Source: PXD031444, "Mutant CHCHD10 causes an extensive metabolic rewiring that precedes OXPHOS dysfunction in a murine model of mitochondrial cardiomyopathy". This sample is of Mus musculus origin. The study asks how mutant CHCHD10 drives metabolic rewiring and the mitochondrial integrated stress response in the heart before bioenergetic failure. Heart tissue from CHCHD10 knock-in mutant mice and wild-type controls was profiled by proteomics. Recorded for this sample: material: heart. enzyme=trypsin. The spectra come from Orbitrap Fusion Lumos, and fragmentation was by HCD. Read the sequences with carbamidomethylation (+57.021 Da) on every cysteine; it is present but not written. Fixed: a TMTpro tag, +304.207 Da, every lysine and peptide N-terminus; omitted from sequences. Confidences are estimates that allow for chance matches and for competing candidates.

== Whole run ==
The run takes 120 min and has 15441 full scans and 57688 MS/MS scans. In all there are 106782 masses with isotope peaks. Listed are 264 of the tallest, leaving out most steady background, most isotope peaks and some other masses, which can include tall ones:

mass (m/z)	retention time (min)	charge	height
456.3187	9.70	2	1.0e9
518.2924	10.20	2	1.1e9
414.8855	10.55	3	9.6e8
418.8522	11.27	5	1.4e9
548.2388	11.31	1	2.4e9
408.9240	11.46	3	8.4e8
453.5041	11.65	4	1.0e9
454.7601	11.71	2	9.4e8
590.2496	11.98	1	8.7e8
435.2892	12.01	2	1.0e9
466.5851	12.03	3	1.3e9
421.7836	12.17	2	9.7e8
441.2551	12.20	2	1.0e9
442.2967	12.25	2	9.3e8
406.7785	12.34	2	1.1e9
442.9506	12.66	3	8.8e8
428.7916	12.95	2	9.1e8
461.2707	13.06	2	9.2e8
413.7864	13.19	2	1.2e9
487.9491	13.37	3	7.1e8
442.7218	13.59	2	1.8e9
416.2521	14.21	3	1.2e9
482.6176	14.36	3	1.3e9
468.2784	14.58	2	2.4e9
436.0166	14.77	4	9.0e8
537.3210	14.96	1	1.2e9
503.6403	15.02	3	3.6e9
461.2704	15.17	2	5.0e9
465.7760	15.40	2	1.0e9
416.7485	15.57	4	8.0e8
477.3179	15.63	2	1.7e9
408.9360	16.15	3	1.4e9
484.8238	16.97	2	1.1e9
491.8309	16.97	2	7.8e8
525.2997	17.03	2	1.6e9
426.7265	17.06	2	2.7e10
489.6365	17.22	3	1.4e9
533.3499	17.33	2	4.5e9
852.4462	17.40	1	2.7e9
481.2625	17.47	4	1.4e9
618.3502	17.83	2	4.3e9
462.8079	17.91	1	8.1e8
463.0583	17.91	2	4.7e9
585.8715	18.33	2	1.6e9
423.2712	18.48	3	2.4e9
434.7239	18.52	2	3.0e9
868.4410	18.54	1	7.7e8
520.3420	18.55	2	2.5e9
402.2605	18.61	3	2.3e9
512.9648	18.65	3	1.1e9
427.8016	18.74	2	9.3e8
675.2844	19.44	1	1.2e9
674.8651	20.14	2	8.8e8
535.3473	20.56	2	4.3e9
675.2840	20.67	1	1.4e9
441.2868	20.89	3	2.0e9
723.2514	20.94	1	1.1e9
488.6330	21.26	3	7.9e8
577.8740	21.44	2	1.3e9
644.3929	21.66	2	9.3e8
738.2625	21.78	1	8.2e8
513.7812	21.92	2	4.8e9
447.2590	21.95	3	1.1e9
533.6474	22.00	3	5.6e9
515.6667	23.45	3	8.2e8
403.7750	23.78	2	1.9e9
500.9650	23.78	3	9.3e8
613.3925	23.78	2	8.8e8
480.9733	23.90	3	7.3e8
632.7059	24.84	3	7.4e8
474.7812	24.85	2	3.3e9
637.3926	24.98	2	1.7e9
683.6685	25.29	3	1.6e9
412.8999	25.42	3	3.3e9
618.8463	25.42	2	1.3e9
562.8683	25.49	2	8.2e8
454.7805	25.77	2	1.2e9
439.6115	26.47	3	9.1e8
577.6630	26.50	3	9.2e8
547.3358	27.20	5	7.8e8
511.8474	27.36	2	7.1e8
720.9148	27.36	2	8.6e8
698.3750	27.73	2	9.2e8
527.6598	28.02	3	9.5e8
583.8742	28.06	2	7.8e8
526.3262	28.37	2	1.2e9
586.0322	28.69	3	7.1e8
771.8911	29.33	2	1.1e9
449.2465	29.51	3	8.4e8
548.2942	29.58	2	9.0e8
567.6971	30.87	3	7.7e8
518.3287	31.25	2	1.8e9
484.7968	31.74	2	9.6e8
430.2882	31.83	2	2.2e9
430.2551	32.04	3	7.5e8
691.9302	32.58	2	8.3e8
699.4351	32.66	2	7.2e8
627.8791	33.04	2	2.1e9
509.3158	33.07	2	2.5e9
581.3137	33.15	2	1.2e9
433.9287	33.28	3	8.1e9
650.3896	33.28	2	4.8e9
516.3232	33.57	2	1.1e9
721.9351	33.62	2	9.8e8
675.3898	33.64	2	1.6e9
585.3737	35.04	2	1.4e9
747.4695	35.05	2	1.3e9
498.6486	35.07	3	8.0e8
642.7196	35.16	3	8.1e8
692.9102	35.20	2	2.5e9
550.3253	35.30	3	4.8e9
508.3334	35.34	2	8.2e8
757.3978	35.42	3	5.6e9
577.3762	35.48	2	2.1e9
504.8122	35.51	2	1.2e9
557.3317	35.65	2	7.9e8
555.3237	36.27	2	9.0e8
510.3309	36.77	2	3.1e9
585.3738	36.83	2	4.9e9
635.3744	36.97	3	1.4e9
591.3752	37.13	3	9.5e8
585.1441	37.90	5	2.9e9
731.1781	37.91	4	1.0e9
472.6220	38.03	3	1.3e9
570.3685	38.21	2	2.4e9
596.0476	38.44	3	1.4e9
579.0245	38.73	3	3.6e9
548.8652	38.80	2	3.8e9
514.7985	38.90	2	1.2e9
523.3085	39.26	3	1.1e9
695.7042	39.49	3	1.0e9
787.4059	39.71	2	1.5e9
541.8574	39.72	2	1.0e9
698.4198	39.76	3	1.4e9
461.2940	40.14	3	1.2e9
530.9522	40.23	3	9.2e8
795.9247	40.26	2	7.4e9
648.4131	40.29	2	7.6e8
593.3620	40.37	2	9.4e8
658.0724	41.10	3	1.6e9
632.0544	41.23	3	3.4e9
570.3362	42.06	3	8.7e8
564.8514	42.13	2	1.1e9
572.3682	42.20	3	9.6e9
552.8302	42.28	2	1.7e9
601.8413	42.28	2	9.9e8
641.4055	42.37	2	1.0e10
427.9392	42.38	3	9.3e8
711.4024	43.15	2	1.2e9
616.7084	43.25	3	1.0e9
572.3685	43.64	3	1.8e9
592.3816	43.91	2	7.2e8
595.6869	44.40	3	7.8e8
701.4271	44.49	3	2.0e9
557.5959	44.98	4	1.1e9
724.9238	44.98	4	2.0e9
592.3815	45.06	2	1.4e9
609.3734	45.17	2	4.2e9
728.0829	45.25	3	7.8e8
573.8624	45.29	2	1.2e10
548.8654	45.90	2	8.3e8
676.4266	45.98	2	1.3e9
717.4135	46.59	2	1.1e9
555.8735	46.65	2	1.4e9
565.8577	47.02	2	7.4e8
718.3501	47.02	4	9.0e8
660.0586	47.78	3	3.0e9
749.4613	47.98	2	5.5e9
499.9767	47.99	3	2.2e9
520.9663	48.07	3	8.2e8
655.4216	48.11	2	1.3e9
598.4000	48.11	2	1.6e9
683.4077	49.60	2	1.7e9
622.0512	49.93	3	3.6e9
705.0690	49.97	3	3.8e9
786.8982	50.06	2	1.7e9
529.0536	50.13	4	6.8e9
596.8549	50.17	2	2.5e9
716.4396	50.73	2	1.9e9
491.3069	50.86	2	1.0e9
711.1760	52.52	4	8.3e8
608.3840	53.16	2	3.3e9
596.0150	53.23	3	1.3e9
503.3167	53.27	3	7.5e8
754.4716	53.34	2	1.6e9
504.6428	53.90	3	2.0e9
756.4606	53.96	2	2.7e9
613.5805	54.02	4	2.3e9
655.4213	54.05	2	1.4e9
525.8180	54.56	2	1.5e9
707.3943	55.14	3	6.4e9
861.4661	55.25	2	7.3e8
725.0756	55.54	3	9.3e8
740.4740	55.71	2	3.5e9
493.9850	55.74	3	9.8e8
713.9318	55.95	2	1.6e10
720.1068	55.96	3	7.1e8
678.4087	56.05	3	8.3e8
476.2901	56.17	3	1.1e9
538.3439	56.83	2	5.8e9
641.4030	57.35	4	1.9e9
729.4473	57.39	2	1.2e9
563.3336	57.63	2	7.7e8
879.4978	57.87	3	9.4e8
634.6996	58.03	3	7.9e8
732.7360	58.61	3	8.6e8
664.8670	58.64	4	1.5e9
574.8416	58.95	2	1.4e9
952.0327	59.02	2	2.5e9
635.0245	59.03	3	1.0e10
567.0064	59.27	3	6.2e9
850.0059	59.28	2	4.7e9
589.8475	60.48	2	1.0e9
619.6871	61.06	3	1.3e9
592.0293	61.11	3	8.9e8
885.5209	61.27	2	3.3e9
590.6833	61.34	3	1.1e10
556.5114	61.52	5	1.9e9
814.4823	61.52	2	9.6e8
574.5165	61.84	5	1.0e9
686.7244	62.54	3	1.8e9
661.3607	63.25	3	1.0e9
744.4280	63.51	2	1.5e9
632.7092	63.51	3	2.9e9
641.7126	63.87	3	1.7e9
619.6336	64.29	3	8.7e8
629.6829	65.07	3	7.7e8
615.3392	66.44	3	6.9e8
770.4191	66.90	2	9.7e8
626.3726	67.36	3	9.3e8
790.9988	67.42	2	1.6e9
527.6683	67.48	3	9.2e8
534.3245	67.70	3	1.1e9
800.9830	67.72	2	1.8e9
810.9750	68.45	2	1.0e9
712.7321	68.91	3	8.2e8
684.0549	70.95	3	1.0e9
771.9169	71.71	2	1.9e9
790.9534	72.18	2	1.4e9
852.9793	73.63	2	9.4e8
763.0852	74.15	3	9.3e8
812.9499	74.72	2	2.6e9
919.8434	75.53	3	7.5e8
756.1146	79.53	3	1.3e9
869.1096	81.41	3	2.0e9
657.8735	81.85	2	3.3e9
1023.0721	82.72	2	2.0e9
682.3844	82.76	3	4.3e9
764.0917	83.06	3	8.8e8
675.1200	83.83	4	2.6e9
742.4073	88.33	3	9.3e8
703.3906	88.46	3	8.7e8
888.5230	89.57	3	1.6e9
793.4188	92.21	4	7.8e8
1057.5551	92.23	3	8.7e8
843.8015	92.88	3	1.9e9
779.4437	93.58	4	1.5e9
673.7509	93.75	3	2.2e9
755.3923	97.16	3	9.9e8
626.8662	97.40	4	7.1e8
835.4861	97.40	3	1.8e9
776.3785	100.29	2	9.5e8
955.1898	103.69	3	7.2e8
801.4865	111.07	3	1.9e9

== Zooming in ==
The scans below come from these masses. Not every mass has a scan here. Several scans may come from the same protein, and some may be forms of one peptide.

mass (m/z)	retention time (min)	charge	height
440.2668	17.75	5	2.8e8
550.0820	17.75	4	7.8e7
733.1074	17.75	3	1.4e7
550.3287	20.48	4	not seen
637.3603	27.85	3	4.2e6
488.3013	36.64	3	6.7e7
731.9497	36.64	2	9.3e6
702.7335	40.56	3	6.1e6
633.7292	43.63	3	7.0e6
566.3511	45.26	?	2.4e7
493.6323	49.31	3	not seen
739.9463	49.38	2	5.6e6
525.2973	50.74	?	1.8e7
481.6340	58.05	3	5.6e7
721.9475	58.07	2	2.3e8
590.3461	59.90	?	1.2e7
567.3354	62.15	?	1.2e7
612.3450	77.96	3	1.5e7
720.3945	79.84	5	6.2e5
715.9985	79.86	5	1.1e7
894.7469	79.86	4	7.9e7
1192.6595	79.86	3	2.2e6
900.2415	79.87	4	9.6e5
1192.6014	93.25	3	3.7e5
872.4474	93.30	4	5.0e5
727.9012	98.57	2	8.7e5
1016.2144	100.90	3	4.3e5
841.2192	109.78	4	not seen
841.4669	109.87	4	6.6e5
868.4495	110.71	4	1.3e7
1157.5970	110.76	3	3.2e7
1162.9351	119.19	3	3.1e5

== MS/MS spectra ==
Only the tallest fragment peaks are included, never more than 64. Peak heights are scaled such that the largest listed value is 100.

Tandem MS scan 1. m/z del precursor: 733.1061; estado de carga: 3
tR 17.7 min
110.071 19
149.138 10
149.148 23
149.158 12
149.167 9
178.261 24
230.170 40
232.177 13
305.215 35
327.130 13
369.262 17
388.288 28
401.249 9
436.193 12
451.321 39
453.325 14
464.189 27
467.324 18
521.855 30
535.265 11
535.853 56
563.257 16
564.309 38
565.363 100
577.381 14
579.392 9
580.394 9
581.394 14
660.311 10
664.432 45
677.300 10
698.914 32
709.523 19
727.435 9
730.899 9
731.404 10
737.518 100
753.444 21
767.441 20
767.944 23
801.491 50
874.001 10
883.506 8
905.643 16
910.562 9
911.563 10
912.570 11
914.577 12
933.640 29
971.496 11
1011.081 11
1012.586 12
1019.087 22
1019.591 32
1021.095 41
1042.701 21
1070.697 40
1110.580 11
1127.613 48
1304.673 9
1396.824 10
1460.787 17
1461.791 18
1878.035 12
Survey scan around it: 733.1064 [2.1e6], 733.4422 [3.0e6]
ID: KPVHPNDHVNK
Confidence in the match: confident
Fragment assignments: 110.071: Imm-H, 305.215: cleaved tag, 327.130: int PND, 369.262: b1^2+, 401.249: y4^2+, 451.321: y1, 464.189: int HPND, 467.324: b3^2+, 535.853: b4^2+, 563.257: int PNDHV, 564.309: y7^2+, 565.363: y2, 660.311: int PVHPND, 664.432: y3, 677.300: int PNDHVN, 698.914: b7^2+, 709.523: a1, 727.435: p-NH3^3+, 730.899: y10^2+, 731.404: y10^2+ isotope, 737.518: b1, 767.441: b8^2+, 767.944: b8^2+ isotope, 801.491: y4, 874.001: b10^2+, 905.643: a3, 933.640: b3, 1042.701: a4, 1070.697: b4, 1110.580: y7-NH3, 1127.613: y7, 1396.824: b7, 1460.787: y10, 1461.791: y10 isotope

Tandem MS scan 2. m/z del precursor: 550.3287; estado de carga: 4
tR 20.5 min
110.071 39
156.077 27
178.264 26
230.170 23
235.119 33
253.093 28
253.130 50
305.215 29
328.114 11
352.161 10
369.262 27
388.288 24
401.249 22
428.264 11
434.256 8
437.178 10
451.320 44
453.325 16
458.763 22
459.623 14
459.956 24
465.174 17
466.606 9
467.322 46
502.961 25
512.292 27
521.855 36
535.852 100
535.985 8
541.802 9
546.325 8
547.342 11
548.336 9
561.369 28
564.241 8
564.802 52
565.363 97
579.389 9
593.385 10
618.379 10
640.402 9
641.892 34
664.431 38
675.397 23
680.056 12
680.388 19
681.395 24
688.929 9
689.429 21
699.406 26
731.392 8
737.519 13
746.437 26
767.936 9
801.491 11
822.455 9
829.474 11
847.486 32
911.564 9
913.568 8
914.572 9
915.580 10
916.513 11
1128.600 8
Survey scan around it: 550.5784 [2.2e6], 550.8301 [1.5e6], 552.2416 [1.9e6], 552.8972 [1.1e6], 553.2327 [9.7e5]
Compared with scan 1, this peptide measures about 0.99 Da heavier. Recurring here: scan 1's b1^2+, b3^2+, b4^2+, y1, y2, y3, y4 and y4^2+. Shifted by that mass, divided by the ion's charge: scan 1's b7^2+ to 699.406, b8^2+ to 767.936, y7 to 1128.600, y7^2+ to 564.802, y10^2+ to 731.392.
ID: KPVHPN[Deamidated]DHVNK
Confidence in the match: confident
Fragment assignments: 110.071: Imm-H, 235.119: int HP, 253.093: int DH, 305.215: cleaved tag, 328.114: int PN[Deamidated]D, 352.161: int DHV, 369.262: b1^2+, 401.249: y4^2+, 428.264: b6^3+, 451.320: y1, 458.763: y5^2+, 465.174: int HPN[Deamidated]D, 466.606: b7^3+, 467.322: b3^2+, 512.292: b8^3+, 535.852: b4^2+, 548.336: y2-NH3, 564.241: int PN[Deamidated]DHV, 564.802: y7^2+, 565.363: y2, 641.892: b6^2+, 664.431: y3, 699.406: b7^2+, 731.392: y10^2+, 737.519: b1, 767.936: b8^2+, 801.491: y4, 916.513: y5, 1128.600: y7

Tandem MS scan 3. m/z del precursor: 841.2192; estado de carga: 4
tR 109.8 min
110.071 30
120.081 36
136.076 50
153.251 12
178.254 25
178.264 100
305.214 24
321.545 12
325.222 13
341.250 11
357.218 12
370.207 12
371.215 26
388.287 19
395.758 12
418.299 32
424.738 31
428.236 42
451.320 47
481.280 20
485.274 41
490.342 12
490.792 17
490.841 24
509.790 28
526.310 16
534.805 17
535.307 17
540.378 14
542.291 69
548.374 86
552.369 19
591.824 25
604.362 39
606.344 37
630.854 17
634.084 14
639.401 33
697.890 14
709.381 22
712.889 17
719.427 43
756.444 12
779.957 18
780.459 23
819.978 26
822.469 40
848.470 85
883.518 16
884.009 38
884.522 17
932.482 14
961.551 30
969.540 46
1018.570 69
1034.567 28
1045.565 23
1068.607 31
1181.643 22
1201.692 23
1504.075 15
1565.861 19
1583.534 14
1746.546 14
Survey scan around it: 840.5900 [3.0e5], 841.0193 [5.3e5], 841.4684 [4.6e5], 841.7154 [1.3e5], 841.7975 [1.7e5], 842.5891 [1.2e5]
ID: ETAIELGYLTAEQFD[Dehydrated]EWVKPK
Confidence in the match: possible
Other possibilities: ETAIELGYLTAEQFDE[Dehydrated]WVKPK (unlikely)
Localization is not certain.
Fragment assignments for the first candidate: 120.081: Imm-F, 136.076: Imm-Y, 305.214: cleaved tag, 451.320: y1, 490.841: y3^2+, 535.307: b2, 540.378: y4^2+, 548.374: y2, 606.344: b3, 719.427: b4, 819.978: y8^2+, 848.470: b5, 884.009: y9^2+, 961.551: b6, 1018.570: b7, 1034.567: y12^2+, 1181.643: b8

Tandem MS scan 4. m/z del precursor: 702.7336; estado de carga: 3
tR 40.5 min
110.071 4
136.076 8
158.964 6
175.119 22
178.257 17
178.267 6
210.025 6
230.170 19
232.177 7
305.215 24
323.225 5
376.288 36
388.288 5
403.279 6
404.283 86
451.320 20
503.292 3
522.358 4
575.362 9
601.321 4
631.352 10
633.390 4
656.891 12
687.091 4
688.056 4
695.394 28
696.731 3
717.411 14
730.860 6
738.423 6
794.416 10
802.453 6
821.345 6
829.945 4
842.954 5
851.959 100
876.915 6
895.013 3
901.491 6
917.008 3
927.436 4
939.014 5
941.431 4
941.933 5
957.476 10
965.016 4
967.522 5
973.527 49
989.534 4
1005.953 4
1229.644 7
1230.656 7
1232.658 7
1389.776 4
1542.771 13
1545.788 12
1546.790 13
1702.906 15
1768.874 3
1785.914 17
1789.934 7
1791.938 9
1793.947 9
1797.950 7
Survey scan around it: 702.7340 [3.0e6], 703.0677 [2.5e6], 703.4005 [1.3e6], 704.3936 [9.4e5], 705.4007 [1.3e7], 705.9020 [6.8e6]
ID: VPTDKYYGAQTVR
Confidence in the match: confident
Fragment assignments: 136.076: Imm-Y, 175.119: y1, 305.215: cleaved tag, 376.288: a1, 404.283: b1, 503.292: y4, 575.362: b5^2+, 631.352: y6, 656.891: b6^2+, 695.394: y9^2+, 696.731: p-H2O^3+, 717.411: b4, 738.423: b7^2+, 794.416: y7, 802.453: b9^2+, 842.954: y12-H2O^2+, 851.959: y12^2+, 917.008: b11^2+, 957.476: y8, 1389.776: y9, 1702.906: y12

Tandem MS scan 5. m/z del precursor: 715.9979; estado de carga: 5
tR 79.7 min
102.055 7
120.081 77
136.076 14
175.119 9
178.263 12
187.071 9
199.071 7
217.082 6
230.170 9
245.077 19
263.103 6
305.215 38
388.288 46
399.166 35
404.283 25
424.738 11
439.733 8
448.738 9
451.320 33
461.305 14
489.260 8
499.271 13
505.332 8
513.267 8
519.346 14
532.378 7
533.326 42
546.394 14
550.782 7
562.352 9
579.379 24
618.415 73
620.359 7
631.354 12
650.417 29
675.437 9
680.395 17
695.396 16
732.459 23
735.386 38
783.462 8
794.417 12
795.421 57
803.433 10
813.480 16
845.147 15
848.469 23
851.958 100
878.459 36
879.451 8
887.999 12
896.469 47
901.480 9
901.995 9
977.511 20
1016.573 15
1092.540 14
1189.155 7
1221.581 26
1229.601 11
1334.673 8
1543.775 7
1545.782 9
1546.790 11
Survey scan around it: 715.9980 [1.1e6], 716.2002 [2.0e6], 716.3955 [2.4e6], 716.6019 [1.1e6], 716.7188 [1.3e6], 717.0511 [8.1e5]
Compared with scan 4, this peptide measures about 1469.77 Da heavier. Recurring here: scan 4's b1, y1, y6, y7, y9^2+ and y12^2+.
ID: VEFDTFGELKVPTDKYYGAQTVR
Confidence in the match: confident
Fragment assignments: 102.055: Imm-E, 120.081: Imm-F, 136.076: Imm-Y, 175.119: y1, 187.071: int GE, 199.071: int DT-H2O, 217.082: int DT, 263.103: int FD, 305.215: cleaved tag, 404.283: b1, 505.332: a2, 532.378: int KV, 533.326: b2, 546.394: int LK, 631.354: y6, 675.437: int ELK, 680.395: b3, 695.396: y9^2+, 732.459: int GELK, 794.417: y7, 795.421: b4, 803.433: y11^2+, 845.147: y17^3+, 851.958: y12^2+, 878.459: b5-H2O, 887.999: b10^2+, 896.469: b5, 1229.601: b8

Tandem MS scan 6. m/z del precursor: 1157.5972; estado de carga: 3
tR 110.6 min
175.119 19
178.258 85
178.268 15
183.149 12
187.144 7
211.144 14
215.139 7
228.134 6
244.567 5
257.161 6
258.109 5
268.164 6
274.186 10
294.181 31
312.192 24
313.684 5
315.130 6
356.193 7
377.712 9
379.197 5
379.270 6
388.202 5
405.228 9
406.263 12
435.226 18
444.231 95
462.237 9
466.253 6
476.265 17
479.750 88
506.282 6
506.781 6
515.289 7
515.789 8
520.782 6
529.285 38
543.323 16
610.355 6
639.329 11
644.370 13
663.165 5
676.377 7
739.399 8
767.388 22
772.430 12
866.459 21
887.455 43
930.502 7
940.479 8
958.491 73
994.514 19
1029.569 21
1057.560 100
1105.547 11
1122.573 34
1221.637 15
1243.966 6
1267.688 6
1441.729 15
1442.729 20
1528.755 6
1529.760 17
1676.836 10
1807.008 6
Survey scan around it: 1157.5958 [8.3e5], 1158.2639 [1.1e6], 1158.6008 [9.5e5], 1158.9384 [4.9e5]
ID: THTQDAVPLTLGQEFSGYVQQVQYAMVR
Confidence in the match: confident
Fragment assignments: 175.119: y1, 183.149: int PL-CO, 187.144: int LT-CO, 211.144: int PL, 215.139: int LT, 228.134: int VQ, 257.161: y2-NH3, 258.109: int QE, 268.164: int AVP, 274.186: y2, 294.181: int PLT-H2O, 312.192: int PLT, 313.684: b3-H2O^2+, 315.130: int QDA, 356.193: int VQQ, 377.712: b4-H2O^2+, 388.202: y3-NH3, 405.228: y3, 406.263: b1, 435.226: b5-H2O^2+, 444.231: b5^2+, 462.237: int VQYA, 476.265: y4, 479.750: b6^2+, 529.285: b7^2+, 543.323: b2, 610.355: int PLTLGQ, 639.329: y5, 644.370: b3, 767.388: y6, 772.430: b4, 866.459: y7, 887.455: b5, 930.502: a6, 940.479: b6-H2O, 958.491: b6, 994.514: y8, 1029.569: a7, 1057.560: b7, 1105.547: y9-NH3, 1122.573: y9, 1221.637: y10, 1267.688: b9, 1441.729: y12, 1442.729: y12 isotope, 1528.755: y13

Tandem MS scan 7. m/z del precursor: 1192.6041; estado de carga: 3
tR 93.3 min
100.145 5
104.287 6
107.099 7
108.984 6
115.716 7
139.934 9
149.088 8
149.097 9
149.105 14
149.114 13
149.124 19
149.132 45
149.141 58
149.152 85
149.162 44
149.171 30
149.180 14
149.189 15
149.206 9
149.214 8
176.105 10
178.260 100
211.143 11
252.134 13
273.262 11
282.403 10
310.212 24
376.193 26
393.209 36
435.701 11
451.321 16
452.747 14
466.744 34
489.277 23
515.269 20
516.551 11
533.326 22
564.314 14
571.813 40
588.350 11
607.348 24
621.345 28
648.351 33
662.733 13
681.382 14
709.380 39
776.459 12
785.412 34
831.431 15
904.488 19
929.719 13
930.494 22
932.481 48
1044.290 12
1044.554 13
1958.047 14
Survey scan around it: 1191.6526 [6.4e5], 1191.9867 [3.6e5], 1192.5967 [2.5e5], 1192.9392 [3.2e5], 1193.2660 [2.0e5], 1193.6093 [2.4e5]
ID: LN[Deamidated]DHFPLVVWQTGSGTQTNMNVNEVISNR
Confidence in the match: probable
Fragment assignments: 310.212: int PLV, 376.193: y3, 393.209: b4^2+, 466.744: b5^2+, 489.277: y4, 515.269: b6^2+, 533.326: b2, 571.813: b7^2+, 588.350: y5, 621.345: b8^2+, 648.351: b3, 785.412: b4, 831.431: y7, 904.488: a5, 930.494: y8, 932.481: b5, 1044.554: y9

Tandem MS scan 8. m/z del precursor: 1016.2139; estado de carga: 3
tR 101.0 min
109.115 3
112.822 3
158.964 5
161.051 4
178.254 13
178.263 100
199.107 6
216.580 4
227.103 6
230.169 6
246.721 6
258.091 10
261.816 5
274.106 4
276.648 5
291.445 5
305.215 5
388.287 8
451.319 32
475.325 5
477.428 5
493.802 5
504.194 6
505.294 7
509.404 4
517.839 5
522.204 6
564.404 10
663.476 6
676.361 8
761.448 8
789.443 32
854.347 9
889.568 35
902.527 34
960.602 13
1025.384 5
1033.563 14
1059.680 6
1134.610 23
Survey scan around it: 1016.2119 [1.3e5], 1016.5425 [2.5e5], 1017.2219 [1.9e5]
ID: AENGLLMTPCYTANFVAPEVLK
Confidence in the match: confident
Fragment assignments: 199.107: int TP, 227.103: int PE, 258.091: int PC, 305.215: cleaved tag, 451.319: y1, 505.294: b2, 522.204: int TPCY, 564.404: y2, 663.476: y3, 676.361: b4, 761.448: a5, 789.443: b5, 889.568: y5, 902.527: b6, 960.602: y6, 1033.563: b7, 1059.680: y7, 1134.610: b8

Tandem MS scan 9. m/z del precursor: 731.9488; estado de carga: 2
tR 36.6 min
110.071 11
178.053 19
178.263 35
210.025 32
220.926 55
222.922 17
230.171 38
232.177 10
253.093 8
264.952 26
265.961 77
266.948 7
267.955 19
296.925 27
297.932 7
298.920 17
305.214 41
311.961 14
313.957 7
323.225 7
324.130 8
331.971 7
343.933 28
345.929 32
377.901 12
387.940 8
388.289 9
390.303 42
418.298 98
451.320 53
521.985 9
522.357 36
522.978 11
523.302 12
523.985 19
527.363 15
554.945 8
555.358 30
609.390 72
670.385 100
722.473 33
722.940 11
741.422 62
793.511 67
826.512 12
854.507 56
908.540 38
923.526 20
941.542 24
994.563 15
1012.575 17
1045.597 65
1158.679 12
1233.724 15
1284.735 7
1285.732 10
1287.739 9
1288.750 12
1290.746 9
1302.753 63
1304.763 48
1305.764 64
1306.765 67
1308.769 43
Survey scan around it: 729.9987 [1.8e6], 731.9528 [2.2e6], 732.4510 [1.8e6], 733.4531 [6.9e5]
ID: LHDALSAK
Confidence in the match: confident
Fragment assignments: 110.071: Imm-H, 253.093: int HD, 305.214: cleaved tag, 324.130: int HDA, 390.303: a1, 418.298: b1, 451.320: y1, 522.357: y2, 523.302: y7^2+, 527.363: a2, 555.358: b2, 609.390: y3, 670.385: b3, 722.473: y4, 722.940: p-H2O^2+, 741.422: b4, 793.511: y5, 826.512: a5, 854.507: b5, 908.540: y6, 923.526: b6-H2O, 941.542: b6, 994.563: b7-H2O, 1012.575: b7, 1045.597: y7

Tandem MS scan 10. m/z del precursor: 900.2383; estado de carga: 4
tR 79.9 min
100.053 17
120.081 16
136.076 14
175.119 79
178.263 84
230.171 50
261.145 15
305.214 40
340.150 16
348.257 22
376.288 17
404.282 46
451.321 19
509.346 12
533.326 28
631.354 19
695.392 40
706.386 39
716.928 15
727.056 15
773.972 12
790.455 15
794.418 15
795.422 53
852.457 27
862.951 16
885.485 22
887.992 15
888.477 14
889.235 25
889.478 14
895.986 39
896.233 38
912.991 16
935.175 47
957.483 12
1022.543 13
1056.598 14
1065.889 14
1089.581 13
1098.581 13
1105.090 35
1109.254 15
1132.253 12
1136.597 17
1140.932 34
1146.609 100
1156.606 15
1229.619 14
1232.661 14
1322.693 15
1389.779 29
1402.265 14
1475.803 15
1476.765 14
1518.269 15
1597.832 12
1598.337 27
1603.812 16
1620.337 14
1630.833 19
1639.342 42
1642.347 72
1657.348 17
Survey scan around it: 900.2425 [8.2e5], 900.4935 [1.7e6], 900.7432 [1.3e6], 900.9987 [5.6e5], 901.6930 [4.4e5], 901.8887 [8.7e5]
Against scan 5, this peptide measures about 21.97 Da heavier. Recurring here: scan 5's b2, b4, b8, b10^2+, y1, y6, y7 and y9^2+. Moved by the same mass, divided by the ion's charge: scan 5's y12^2+ to 862.951.
ID: VEFDTFGELKVPTDKYYGAQTVR with a sodium ion in place of a proton (+21.982 Da) (unlocalised)
Confidence in the match: probable
Fragment assignments: 120.081: Imm-F, 136.076: Imm-Y, 175.119: y1, 305.214: cleaved tag, 376.288: a1, 404.282: b1, 533.326: b2, 631.354: y6, 695.392: y9^2+, 790.455: y15^3+, 794.418: y7, 795.422: b4, 862.951: y12^2+, 887.992: b10^2+, 895.986: p-NH3^4+, 896.233: p-NH3^4+ isotope, 935.175: y19^3+, 957.483: y8, 1022.543: y21^3+, 1105.090: b14^2+, 1229.619: b8, 1389.779: y9, 1402.265: y19^2+, 1475.803: b17-NH3^2+, 1597.832: y22^2+, 1598.337: y22^2+ isotope

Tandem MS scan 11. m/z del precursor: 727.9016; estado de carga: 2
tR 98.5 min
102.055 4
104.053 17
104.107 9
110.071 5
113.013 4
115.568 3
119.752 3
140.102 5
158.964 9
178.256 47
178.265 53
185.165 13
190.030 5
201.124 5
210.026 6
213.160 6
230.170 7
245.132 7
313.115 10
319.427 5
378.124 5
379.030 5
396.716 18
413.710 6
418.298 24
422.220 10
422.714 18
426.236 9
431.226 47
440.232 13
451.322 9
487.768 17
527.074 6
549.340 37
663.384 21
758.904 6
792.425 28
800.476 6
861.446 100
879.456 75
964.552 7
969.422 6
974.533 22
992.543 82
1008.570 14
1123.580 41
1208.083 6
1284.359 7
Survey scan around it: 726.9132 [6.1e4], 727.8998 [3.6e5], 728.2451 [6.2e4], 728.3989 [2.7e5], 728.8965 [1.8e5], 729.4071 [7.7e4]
ID: LMNESLMLVT
Confidence in the match: confident
Fragment assignments: 102.055: y1-H2O, 104.053: Imm-M, 185.165: int LV-CO, 201.124: y2-H2O, 213.160: int LV, 245.132: int LM, 418.298: b1, 549.340: b2, 663.384: b3, 792.425: b4, 861.446: b5-H2O, 879.456: b5, 964.552: a6, 974.533: b6-H2O, 992.543: b6, 1123.580: b7

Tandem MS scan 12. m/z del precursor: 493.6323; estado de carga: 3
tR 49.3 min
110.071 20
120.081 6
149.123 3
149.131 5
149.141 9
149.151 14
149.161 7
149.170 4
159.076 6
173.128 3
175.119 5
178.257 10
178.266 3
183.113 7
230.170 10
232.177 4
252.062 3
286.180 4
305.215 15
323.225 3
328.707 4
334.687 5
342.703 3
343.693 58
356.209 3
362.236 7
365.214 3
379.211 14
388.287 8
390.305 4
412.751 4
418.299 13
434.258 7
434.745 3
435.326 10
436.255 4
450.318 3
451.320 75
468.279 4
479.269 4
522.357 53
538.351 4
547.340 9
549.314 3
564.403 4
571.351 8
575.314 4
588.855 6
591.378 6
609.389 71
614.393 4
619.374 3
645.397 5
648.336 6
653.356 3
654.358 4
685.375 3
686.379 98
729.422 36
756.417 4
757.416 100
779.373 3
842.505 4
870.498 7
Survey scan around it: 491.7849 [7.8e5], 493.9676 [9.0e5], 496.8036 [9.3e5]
Relative to scan 9, this peptide measures about 15.99 Da heavier. Recurring here: that scan's b1, y1, y2 and y3. Moved by the same mass: scan 9's b2 to 571.351, b3 to 686.379, b4 to 757.416, b5 to 870.498.
ID: LH[Oxidation]DALSAK
Confidence in the match: probable
Fragment assignments: 110.071: Imm-H, 159.076: int SA, 286.180: b2^2+, 305.215: cleaved tag, 334.687: b3-H2O^2+, 343.693: b3^2+, 379.211: b4^2+, 390.305: a1, 418.299: b1, 451.320: y1, 479.269: b6^2+, 522.357: y2, 571.351: b2, 591.378: y3-H2O, 609.389: y3, 686.379: b3, 729.422: a4, 757.416: b4, 842.505: a5, 870.498: b5

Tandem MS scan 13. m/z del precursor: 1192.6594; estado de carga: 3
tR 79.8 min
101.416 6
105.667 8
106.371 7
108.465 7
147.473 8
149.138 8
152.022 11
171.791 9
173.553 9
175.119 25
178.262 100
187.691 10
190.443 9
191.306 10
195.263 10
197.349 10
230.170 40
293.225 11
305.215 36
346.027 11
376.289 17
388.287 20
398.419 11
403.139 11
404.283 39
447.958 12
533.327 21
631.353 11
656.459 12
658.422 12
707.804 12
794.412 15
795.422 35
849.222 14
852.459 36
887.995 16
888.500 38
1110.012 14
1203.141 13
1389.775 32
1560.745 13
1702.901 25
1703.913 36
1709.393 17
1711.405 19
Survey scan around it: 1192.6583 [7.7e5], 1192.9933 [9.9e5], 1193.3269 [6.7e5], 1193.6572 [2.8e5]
The same neutral mass as scan 5, in a different charge state and at about the same time. Shared peaks include scan 5's b1, b2, b4, b10^2+, y1, y6 and y7.
ID: VEFDTFGELKVPTDKYYGAQTVR
Confidence in the match: probable
Fragment assignments: 175.119: y1, 305.215: cleaved tag, 376.289: a1, 404.283: b1, 533.327: b2, 631.353: y6, 794.412: y7, 795.422: b4, 887.995: b10^2+, 1389.775: y9, 1702.901: y12, 1703.913: y12 isotope

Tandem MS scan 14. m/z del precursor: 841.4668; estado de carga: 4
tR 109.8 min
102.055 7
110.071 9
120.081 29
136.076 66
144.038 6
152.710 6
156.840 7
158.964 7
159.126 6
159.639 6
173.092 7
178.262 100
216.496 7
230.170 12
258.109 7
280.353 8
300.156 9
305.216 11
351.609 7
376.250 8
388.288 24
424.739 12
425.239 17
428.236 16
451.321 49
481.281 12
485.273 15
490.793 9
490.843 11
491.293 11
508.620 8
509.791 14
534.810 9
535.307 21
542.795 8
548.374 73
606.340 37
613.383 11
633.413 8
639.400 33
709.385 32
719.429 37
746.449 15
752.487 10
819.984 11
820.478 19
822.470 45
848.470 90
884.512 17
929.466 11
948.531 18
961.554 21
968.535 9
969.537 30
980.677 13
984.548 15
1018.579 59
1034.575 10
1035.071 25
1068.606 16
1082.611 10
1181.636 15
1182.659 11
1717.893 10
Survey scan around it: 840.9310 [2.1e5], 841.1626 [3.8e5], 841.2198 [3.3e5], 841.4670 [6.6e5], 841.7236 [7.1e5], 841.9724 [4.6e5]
ID: ETAIELGYLTAEQ[Ammonia-loss]FDEWVKPK
Confidence in the match: possible
Fragment assignments: 102.055: Imm-E, 120.081: Imm-F, 136.076: Imm-Y, 173.092: int TA, 300.156: int ELG, 305.216: cleaved tag, 451.321: y1, 490.843: y3^2+, 535.307: b2, 548.374: y2, 606.340: b3, 633.413: y5^2+, 719.429: b4, 746.449: y7-H2O^2+, 819.984: y8-H2O^2+, 820.478: y8-NH3^2+, 848.470: b5, 884.512: y9^2+, 961.554: b6, 980.677: y3, 984.548: y11^2+, 1018.579: b7, 1035.071: y12^2+, 1082.611: y13-H2O^2+, 1181.636: b8

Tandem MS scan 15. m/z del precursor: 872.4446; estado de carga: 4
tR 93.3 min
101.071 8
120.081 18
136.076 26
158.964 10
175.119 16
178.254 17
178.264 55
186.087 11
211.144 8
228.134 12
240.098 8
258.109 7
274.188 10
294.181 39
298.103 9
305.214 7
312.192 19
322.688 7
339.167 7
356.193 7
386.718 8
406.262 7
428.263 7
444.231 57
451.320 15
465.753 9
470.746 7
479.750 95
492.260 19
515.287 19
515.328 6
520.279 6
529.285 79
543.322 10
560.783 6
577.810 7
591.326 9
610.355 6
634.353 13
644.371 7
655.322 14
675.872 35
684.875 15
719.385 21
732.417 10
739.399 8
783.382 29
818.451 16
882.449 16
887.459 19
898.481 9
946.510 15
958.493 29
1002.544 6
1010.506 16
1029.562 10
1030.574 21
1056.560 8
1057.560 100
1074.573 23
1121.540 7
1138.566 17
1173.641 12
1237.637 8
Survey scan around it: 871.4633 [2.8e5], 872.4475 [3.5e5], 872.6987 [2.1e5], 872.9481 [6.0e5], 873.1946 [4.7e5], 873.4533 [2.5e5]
Relative to scan 6, the neutral mass is about 15.98 Da heavier. The peaks in common include scan 6's b5, b5^2+, b6, b6^2+, b7, b7^2+, y1 and y2. Moved by the same mass: that scan's y5 to 655.322, y6 to 783.382, y7 to 882.449, y8 to 1010.506, y9 to 1138.566.
ID: THTQDAVPLTLGQEFSGYVQQVQYAM[Oxidation]VR
Confidence in the match: confident
Fragment assignments: 101.071: Imm-Q, 120.081: Imm-F, 136.076: Imm-Y, 175.119: y1, 186.087: int GQ, 211.144: int PL, 228.134: int VQ, 240.098: int QE-H2O, 258.109: int QE, 274.188: y2, 294.181: int PLT-H2O, 305.214: cleaved tag, 312.192: int PLT, 322.688: b3^2+, 356.193: int VQQ, 386.718: b4^2+, 406.262: b1, 428.263: y4-CH4SO, 444.231: b5^2+, 470.746: b6-H2O^2+, 479.750: b6^2+, 492.260: y4, 515.328: a2, 520.279: b7-H2O^2+, 529.285: b7^2+, 543.322: b2, 577.810: b8^2+, 591.326: y5-CH4SO, 610.355: int PLTLGQ, 634.353: b9^2+, 644.371: b3, 655.322: y5, 675.872: b10-H2O^2+, 684.875: b10^2+, 719.385: y6-CH4SO, 732.417: b11-H2O^2+, 783.382: y6, 818.451: y7-CH4SO, 882.449: y7, 887.459: b5, 898.481: b14^2+, 946.510: y8-CH4SO, 958.493: b6, 1010.506: y8, 1029.562: a7, 1057.560: b7, 1074.573: y9-CH4SO, 1121.540: y9-NH3, 1138.566: y9, 1173.641: y10-CH4SO, 1237.637: y10

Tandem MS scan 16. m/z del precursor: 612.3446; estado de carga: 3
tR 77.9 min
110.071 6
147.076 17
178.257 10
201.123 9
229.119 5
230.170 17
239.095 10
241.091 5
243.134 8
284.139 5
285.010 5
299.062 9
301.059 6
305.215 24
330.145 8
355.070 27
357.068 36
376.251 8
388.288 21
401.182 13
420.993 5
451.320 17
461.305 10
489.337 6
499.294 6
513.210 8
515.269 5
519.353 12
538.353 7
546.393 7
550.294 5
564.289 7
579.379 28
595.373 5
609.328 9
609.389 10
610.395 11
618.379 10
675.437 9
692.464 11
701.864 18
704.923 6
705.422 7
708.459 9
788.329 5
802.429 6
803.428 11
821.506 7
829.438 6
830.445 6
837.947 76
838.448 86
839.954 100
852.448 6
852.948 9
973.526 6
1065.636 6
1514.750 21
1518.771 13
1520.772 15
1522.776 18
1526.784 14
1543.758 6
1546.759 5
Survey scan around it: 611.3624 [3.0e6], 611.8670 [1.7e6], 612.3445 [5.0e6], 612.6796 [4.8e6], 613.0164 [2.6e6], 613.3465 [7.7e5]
ID: AIEMLGGELGSK + a sodium ion in place of a proton (+21.982 Da) (site open)
Confidence in the match: possible
Fragment assignments: 305.215: cleaved tag, 376.251: b1, 451.320: y1, 489.337: b2, 538.353: y2, 595.373: y3, 609.328: y9^2+, 618.379: b3, 708.459: y4, 973.526: y7

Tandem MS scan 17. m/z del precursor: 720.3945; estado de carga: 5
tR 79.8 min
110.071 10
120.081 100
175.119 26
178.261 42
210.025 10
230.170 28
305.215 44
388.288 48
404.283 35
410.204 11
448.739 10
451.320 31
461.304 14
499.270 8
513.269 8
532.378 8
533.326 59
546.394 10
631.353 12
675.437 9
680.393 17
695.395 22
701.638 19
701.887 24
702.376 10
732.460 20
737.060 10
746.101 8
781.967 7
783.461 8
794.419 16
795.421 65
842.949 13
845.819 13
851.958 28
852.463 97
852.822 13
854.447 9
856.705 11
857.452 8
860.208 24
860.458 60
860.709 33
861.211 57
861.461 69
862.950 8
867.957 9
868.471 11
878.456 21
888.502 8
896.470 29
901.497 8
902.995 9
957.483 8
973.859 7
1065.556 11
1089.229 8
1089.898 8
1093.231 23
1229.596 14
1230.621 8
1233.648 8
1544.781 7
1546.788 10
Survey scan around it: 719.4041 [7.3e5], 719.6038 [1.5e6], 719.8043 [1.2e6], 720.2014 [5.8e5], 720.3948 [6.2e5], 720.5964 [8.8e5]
The same neutral mass as scan 10, at another charge and at about the same time. Recurring here: that scan's b4, b8, y1, y6, y7, y8, y9^2+ and y12^2+.
ID: VEFDTFGELKVPTDKYYGAQTVR with a sodium ion in place of a proton (+21.982 Da) (unlocalised)
Confidence in the match: probable
Fragment assignments: 120.081: Imm-F, 175.119: y1, 305.215: cleaved tag, 404.283: b1, 533.326: b2, 631.353: y6, 675.437: int ELK, 680.393: b3, 695.395: y9^2+, 732.460: int GELK, 794.419: y7, 795.421: b4, 862.950: y12^2+, 868.471: a5, 878.456: b5-H2O, 896.470: b5, 901.497: y18^3+, 957.483: y8, 1065.556: y22^3+, 1229.596: b8

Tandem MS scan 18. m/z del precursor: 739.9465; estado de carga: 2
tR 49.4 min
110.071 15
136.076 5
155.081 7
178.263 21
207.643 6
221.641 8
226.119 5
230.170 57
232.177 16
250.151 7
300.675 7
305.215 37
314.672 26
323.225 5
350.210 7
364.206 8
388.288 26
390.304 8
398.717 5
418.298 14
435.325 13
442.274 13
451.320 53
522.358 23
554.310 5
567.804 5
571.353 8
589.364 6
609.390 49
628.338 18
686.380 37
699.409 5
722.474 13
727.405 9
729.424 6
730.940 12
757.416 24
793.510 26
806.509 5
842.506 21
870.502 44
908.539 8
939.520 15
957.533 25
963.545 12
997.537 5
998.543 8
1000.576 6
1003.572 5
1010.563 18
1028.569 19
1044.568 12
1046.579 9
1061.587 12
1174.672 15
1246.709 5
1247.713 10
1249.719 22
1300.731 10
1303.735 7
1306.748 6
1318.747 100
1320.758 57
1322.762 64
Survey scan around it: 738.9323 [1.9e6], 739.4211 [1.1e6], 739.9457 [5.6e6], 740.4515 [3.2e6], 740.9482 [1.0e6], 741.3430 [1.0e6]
The same neutral mass as scan 12, at another charge and at about the same time. Shared peaks include that scan's b1, b2, b3, b4, b5, y1, y2 and y3.
ID: LH[Oxidation]DALSAK
Confidence in the match: probable
Fragment assignments: 110.071: Imm-H, 305.215: cleaved tag, 390.304: a1, 418.298: b1, 451.320: y1, 522.358: y2, 571.353: b2, 609.390: y3, 686.380: b3, 722.474: y4, 729.424: a4, 730.940: p-H2O^2+, 757.416: b4, 793.510: y5, 842.506: a5, 870.502: b5, 908.539: y6, 939.520: b6-H2O, 957.533: b6, 1000.576: a7, 1010.563: b7-H2O, 1028.569: b7, 1044.568: y7-NH3, 1061.587: y7

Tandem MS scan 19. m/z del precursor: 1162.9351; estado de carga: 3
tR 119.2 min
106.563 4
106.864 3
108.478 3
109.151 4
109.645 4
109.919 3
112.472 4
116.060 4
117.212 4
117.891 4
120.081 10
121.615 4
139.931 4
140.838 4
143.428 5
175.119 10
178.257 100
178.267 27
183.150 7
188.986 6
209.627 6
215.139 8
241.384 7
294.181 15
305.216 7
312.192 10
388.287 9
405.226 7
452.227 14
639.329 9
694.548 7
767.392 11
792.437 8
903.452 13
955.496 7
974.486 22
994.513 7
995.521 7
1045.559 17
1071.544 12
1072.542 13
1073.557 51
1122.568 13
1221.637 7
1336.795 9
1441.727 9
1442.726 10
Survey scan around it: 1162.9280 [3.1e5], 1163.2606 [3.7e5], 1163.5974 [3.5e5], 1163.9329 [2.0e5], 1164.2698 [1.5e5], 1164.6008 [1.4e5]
ID: TH[Oxidation]TQDAVPLTLGQEFSGYVQQVQYAMVR
Confidence in the match: unlikely
Fragment assignments: 120.081: Imm-F, 175.119: y1, 294.181: int PLT-H2O, 305.216: cleaved tag, 312.192: int PLT, 405.226: y3, 452.227: b5^2+, 639.329: y5, 767.392: y6, 903.452: b5, 974.486: b6, 994.513: y8, 995.521: y8 isotope, 1045.559: a7, 1073.557: b7, 1122.568: y9, 1221.637: y10, 1441.727: y12, 1442.726: y12 isotope

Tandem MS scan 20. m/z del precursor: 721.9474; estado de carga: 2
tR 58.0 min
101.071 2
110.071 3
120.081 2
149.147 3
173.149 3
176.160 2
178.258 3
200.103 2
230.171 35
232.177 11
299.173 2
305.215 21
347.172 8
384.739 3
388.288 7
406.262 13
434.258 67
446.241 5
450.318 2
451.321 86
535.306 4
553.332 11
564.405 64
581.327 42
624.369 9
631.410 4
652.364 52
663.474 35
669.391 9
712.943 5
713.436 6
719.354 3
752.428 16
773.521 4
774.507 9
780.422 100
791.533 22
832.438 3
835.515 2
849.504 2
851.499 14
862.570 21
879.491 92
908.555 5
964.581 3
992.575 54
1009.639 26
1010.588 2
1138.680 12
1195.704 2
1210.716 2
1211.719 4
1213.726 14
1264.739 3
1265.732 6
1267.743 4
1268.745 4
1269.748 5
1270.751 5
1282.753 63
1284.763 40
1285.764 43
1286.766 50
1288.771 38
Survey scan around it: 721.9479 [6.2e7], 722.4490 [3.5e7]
ID: EFAQVIK
Confidence in the match: confident
Fragment assignments: 101.071: Imm-Q, 120.081: Imm-F, 200.103: int AQ, 299.173: int AQV, 305.215: cleaved tag, 347.172: int FAQ, 406.262: a1, 434.258: b1, 446.241: int FAQV, 451.321: y1, 553.332: a2, 564.405: y2, 581.327: b2, 624.369: a3, 652.364: b3, 663.474: y3, 712.943: p-H2O^2+, 713.436: p-NH3^2+, 752.428: a4, 773.521: y4-H2O, 774.507: y4-NH3, 780.422: b4, 791.533: y4, 851.499: a5, 862.570: y5, 879.491: b5, 964.581: a6, 992.575: b6, 1009.639: y6

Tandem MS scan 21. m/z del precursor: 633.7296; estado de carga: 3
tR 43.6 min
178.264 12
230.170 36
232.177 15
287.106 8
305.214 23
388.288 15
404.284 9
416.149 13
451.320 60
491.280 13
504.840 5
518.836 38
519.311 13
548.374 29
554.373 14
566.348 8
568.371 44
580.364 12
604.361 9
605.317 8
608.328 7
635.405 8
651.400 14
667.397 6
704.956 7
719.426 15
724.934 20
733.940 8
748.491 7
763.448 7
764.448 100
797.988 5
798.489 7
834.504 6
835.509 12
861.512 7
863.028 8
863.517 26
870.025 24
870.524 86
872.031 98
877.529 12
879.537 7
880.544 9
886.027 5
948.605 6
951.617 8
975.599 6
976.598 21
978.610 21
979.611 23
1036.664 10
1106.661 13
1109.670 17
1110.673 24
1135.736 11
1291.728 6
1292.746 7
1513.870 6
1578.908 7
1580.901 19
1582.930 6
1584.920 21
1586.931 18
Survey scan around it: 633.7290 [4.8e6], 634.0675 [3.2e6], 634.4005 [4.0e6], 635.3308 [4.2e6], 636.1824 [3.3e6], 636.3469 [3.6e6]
ID: GELKVPTDK
Confidence in the match: confident
Fragment assignments: 305.214: cleaved tag, 451.320: y1, 491.280: b2, 518.836: b4^2+, 566.348: y2, 568.371: b5^2+, 604.361: b3, 667.397: y3, 704.956: y7^2+, 724.934: b8^2+, 764.448: y4, 863.517: y5, 1036.664: b4, 1135.736: b5

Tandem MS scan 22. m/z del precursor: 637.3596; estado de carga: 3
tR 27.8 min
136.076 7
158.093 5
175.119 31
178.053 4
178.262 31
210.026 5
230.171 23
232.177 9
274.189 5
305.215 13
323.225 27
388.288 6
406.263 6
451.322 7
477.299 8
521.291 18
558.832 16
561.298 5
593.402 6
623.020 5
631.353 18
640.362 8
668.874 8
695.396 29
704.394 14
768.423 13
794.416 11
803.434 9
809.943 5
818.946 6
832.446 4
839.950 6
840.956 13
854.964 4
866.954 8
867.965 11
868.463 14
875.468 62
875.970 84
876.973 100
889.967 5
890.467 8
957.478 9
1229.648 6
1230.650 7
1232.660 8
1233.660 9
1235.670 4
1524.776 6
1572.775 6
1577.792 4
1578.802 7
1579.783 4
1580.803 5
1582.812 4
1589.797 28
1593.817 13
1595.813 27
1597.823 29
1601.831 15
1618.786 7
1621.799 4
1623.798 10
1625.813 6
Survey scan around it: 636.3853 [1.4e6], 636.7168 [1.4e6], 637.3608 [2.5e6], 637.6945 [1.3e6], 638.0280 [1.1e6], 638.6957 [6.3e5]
Compared with scan 4, this peptide measures about 196.12 Da lighter. Shared peaks include that scan's y1, y6, y7, y8 and y9^2+. Shifted by that mass, divided by the ion's charge: scan 4's b4 to 521.291 (b2 here), b5^2+ to 477.299 (b3^2+ here), b6^2+ to 558.832 (b4^2+ here), b7^2+ to 640.362 (b5^2+ here), b9^2+ to 704.394 (b7^2+ here).
ID: TDKYYGAQTVR
Confidence in the match: confident
Fragment assignments: 136.076: Imm-Y, 158.093: y1-NH3, 175.119: y1, 274.189: y2, 305.215: cleaved tag, 406.263: b1, 477.299: b3^2+, 521.291: b2, 558.832: b4^2+, 631.353: y6, 640.362: b5^2+, 668.874: b6^2+, 695.396: y9^2+, 704.394: b7^2+, 768.423: b8^2+, 794.416: y7, 809.943: b9-H2O^2+, 818.946: b9^2+, 957.478: y8

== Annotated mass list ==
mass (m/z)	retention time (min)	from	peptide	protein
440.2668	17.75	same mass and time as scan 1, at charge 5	KPVHPNDHVNK	Fh
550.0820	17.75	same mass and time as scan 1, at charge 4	KPVHPNDHVNK	Fh
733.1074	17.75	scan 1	KPVHPNDHVNK	Fh
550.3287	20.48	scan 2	KPVHPN[Deamidated]DHVNK	Fh
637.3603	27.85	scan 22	TDKYYGAQTVR	Fh
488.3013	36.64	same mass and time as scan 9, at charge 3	LHDALSAK	Fh
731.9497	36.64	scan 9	LHDALSAK	Fh
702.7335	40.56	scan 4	VPTDKYYGAQTVR	Fh
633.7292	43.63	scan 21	GELKVPTDK	Fh
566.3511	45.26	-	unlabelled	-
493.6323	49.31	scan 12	LH[Oxidation]DALSAK	Fh
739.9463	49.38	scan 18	LH[Oxidation]DALSAK	Fh
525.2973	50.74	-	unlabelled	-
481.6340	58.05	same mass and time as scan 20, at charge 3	EFAQVIK	Fh
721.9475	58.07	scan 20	EFAQVIK	Fh
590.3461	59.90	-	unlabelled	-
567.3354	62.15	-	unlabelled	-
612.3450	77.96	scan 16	AIEMLGGELGSK and a sodium ion in place of a proton (+21.982 Da), position not fixed by the fragments (only a guess)	Fh, if the peptide is right
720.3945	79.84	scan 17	VEFDTFGELKVPTDKYYGAQTVR, carrying a sodium ion in place of a proton (+21.982 Da) at an undetermined site	Fh
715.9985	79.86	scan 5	VEFDTFGELKVPTDKYYGAQTVR	Fh
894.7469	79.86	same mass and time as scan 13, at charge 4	VEFDTFGELKVPTDKYYGAQTVR	Fh
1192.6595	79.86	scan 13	VEFDTFGELKVPTDKYYGAQTVR	Fh
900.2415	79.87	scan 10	VEFDTFGELKVPTDKYYGAQTVR with a sodium ion in place of a proton (+21.982 Da) (unlocalised)	Fh
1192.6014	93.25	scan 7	LN[Deamidated]DHFPLVVWQTGSGTQTNMNVNEVISNR	Fh
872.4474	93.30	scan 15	THTQDAVPLTLGQEFSGYVQQVQYAM[Oxidation]VR	Fh
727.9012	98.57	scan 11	LMNESLMLVT	Fh
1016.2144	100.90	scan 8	AENGLLMTPCYTANFVAPEVLK	Rps6ka3 (or a close relative)
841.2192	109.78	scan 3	ETAIELGYLTAEQFD[Dehydrated]EWVKPK (site uncertain)	Fh
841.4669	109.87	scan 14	ETAIELGYLTAEQ[Ammonia-loss]FDEWVKPK (only a guess)	Fh, if the peptide is right
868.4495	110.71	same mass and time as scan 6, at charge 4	THTQDAVPLTLGQEFSGYVQQVQYAMVR	Fh
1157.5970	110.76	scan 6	THTQDAVPLTLGQEFSGYVQQVQYAMVR	Fh
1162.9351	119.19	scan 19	TH[Oxidation]TQDAVPLTLGQEFSGYVQQVQYAMVR (only a guess)	Fh, if the peptide is right

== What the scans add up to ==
- Scans 1, 2, 3, 4, 5, 6, 7, 9, 10, 11, 12, 13, 15, 17, 18, 20, 21 and 22: 11 peptides of Fumarate hydratase, mitochondrial (Fh, P97807). These scans cover residues 49-71, 129-157, 170-180, 211-218, 221-227, 231-258, 445-454 and 481-501 of its 507 residues. Scans 14, 16 and 19 may belong here too.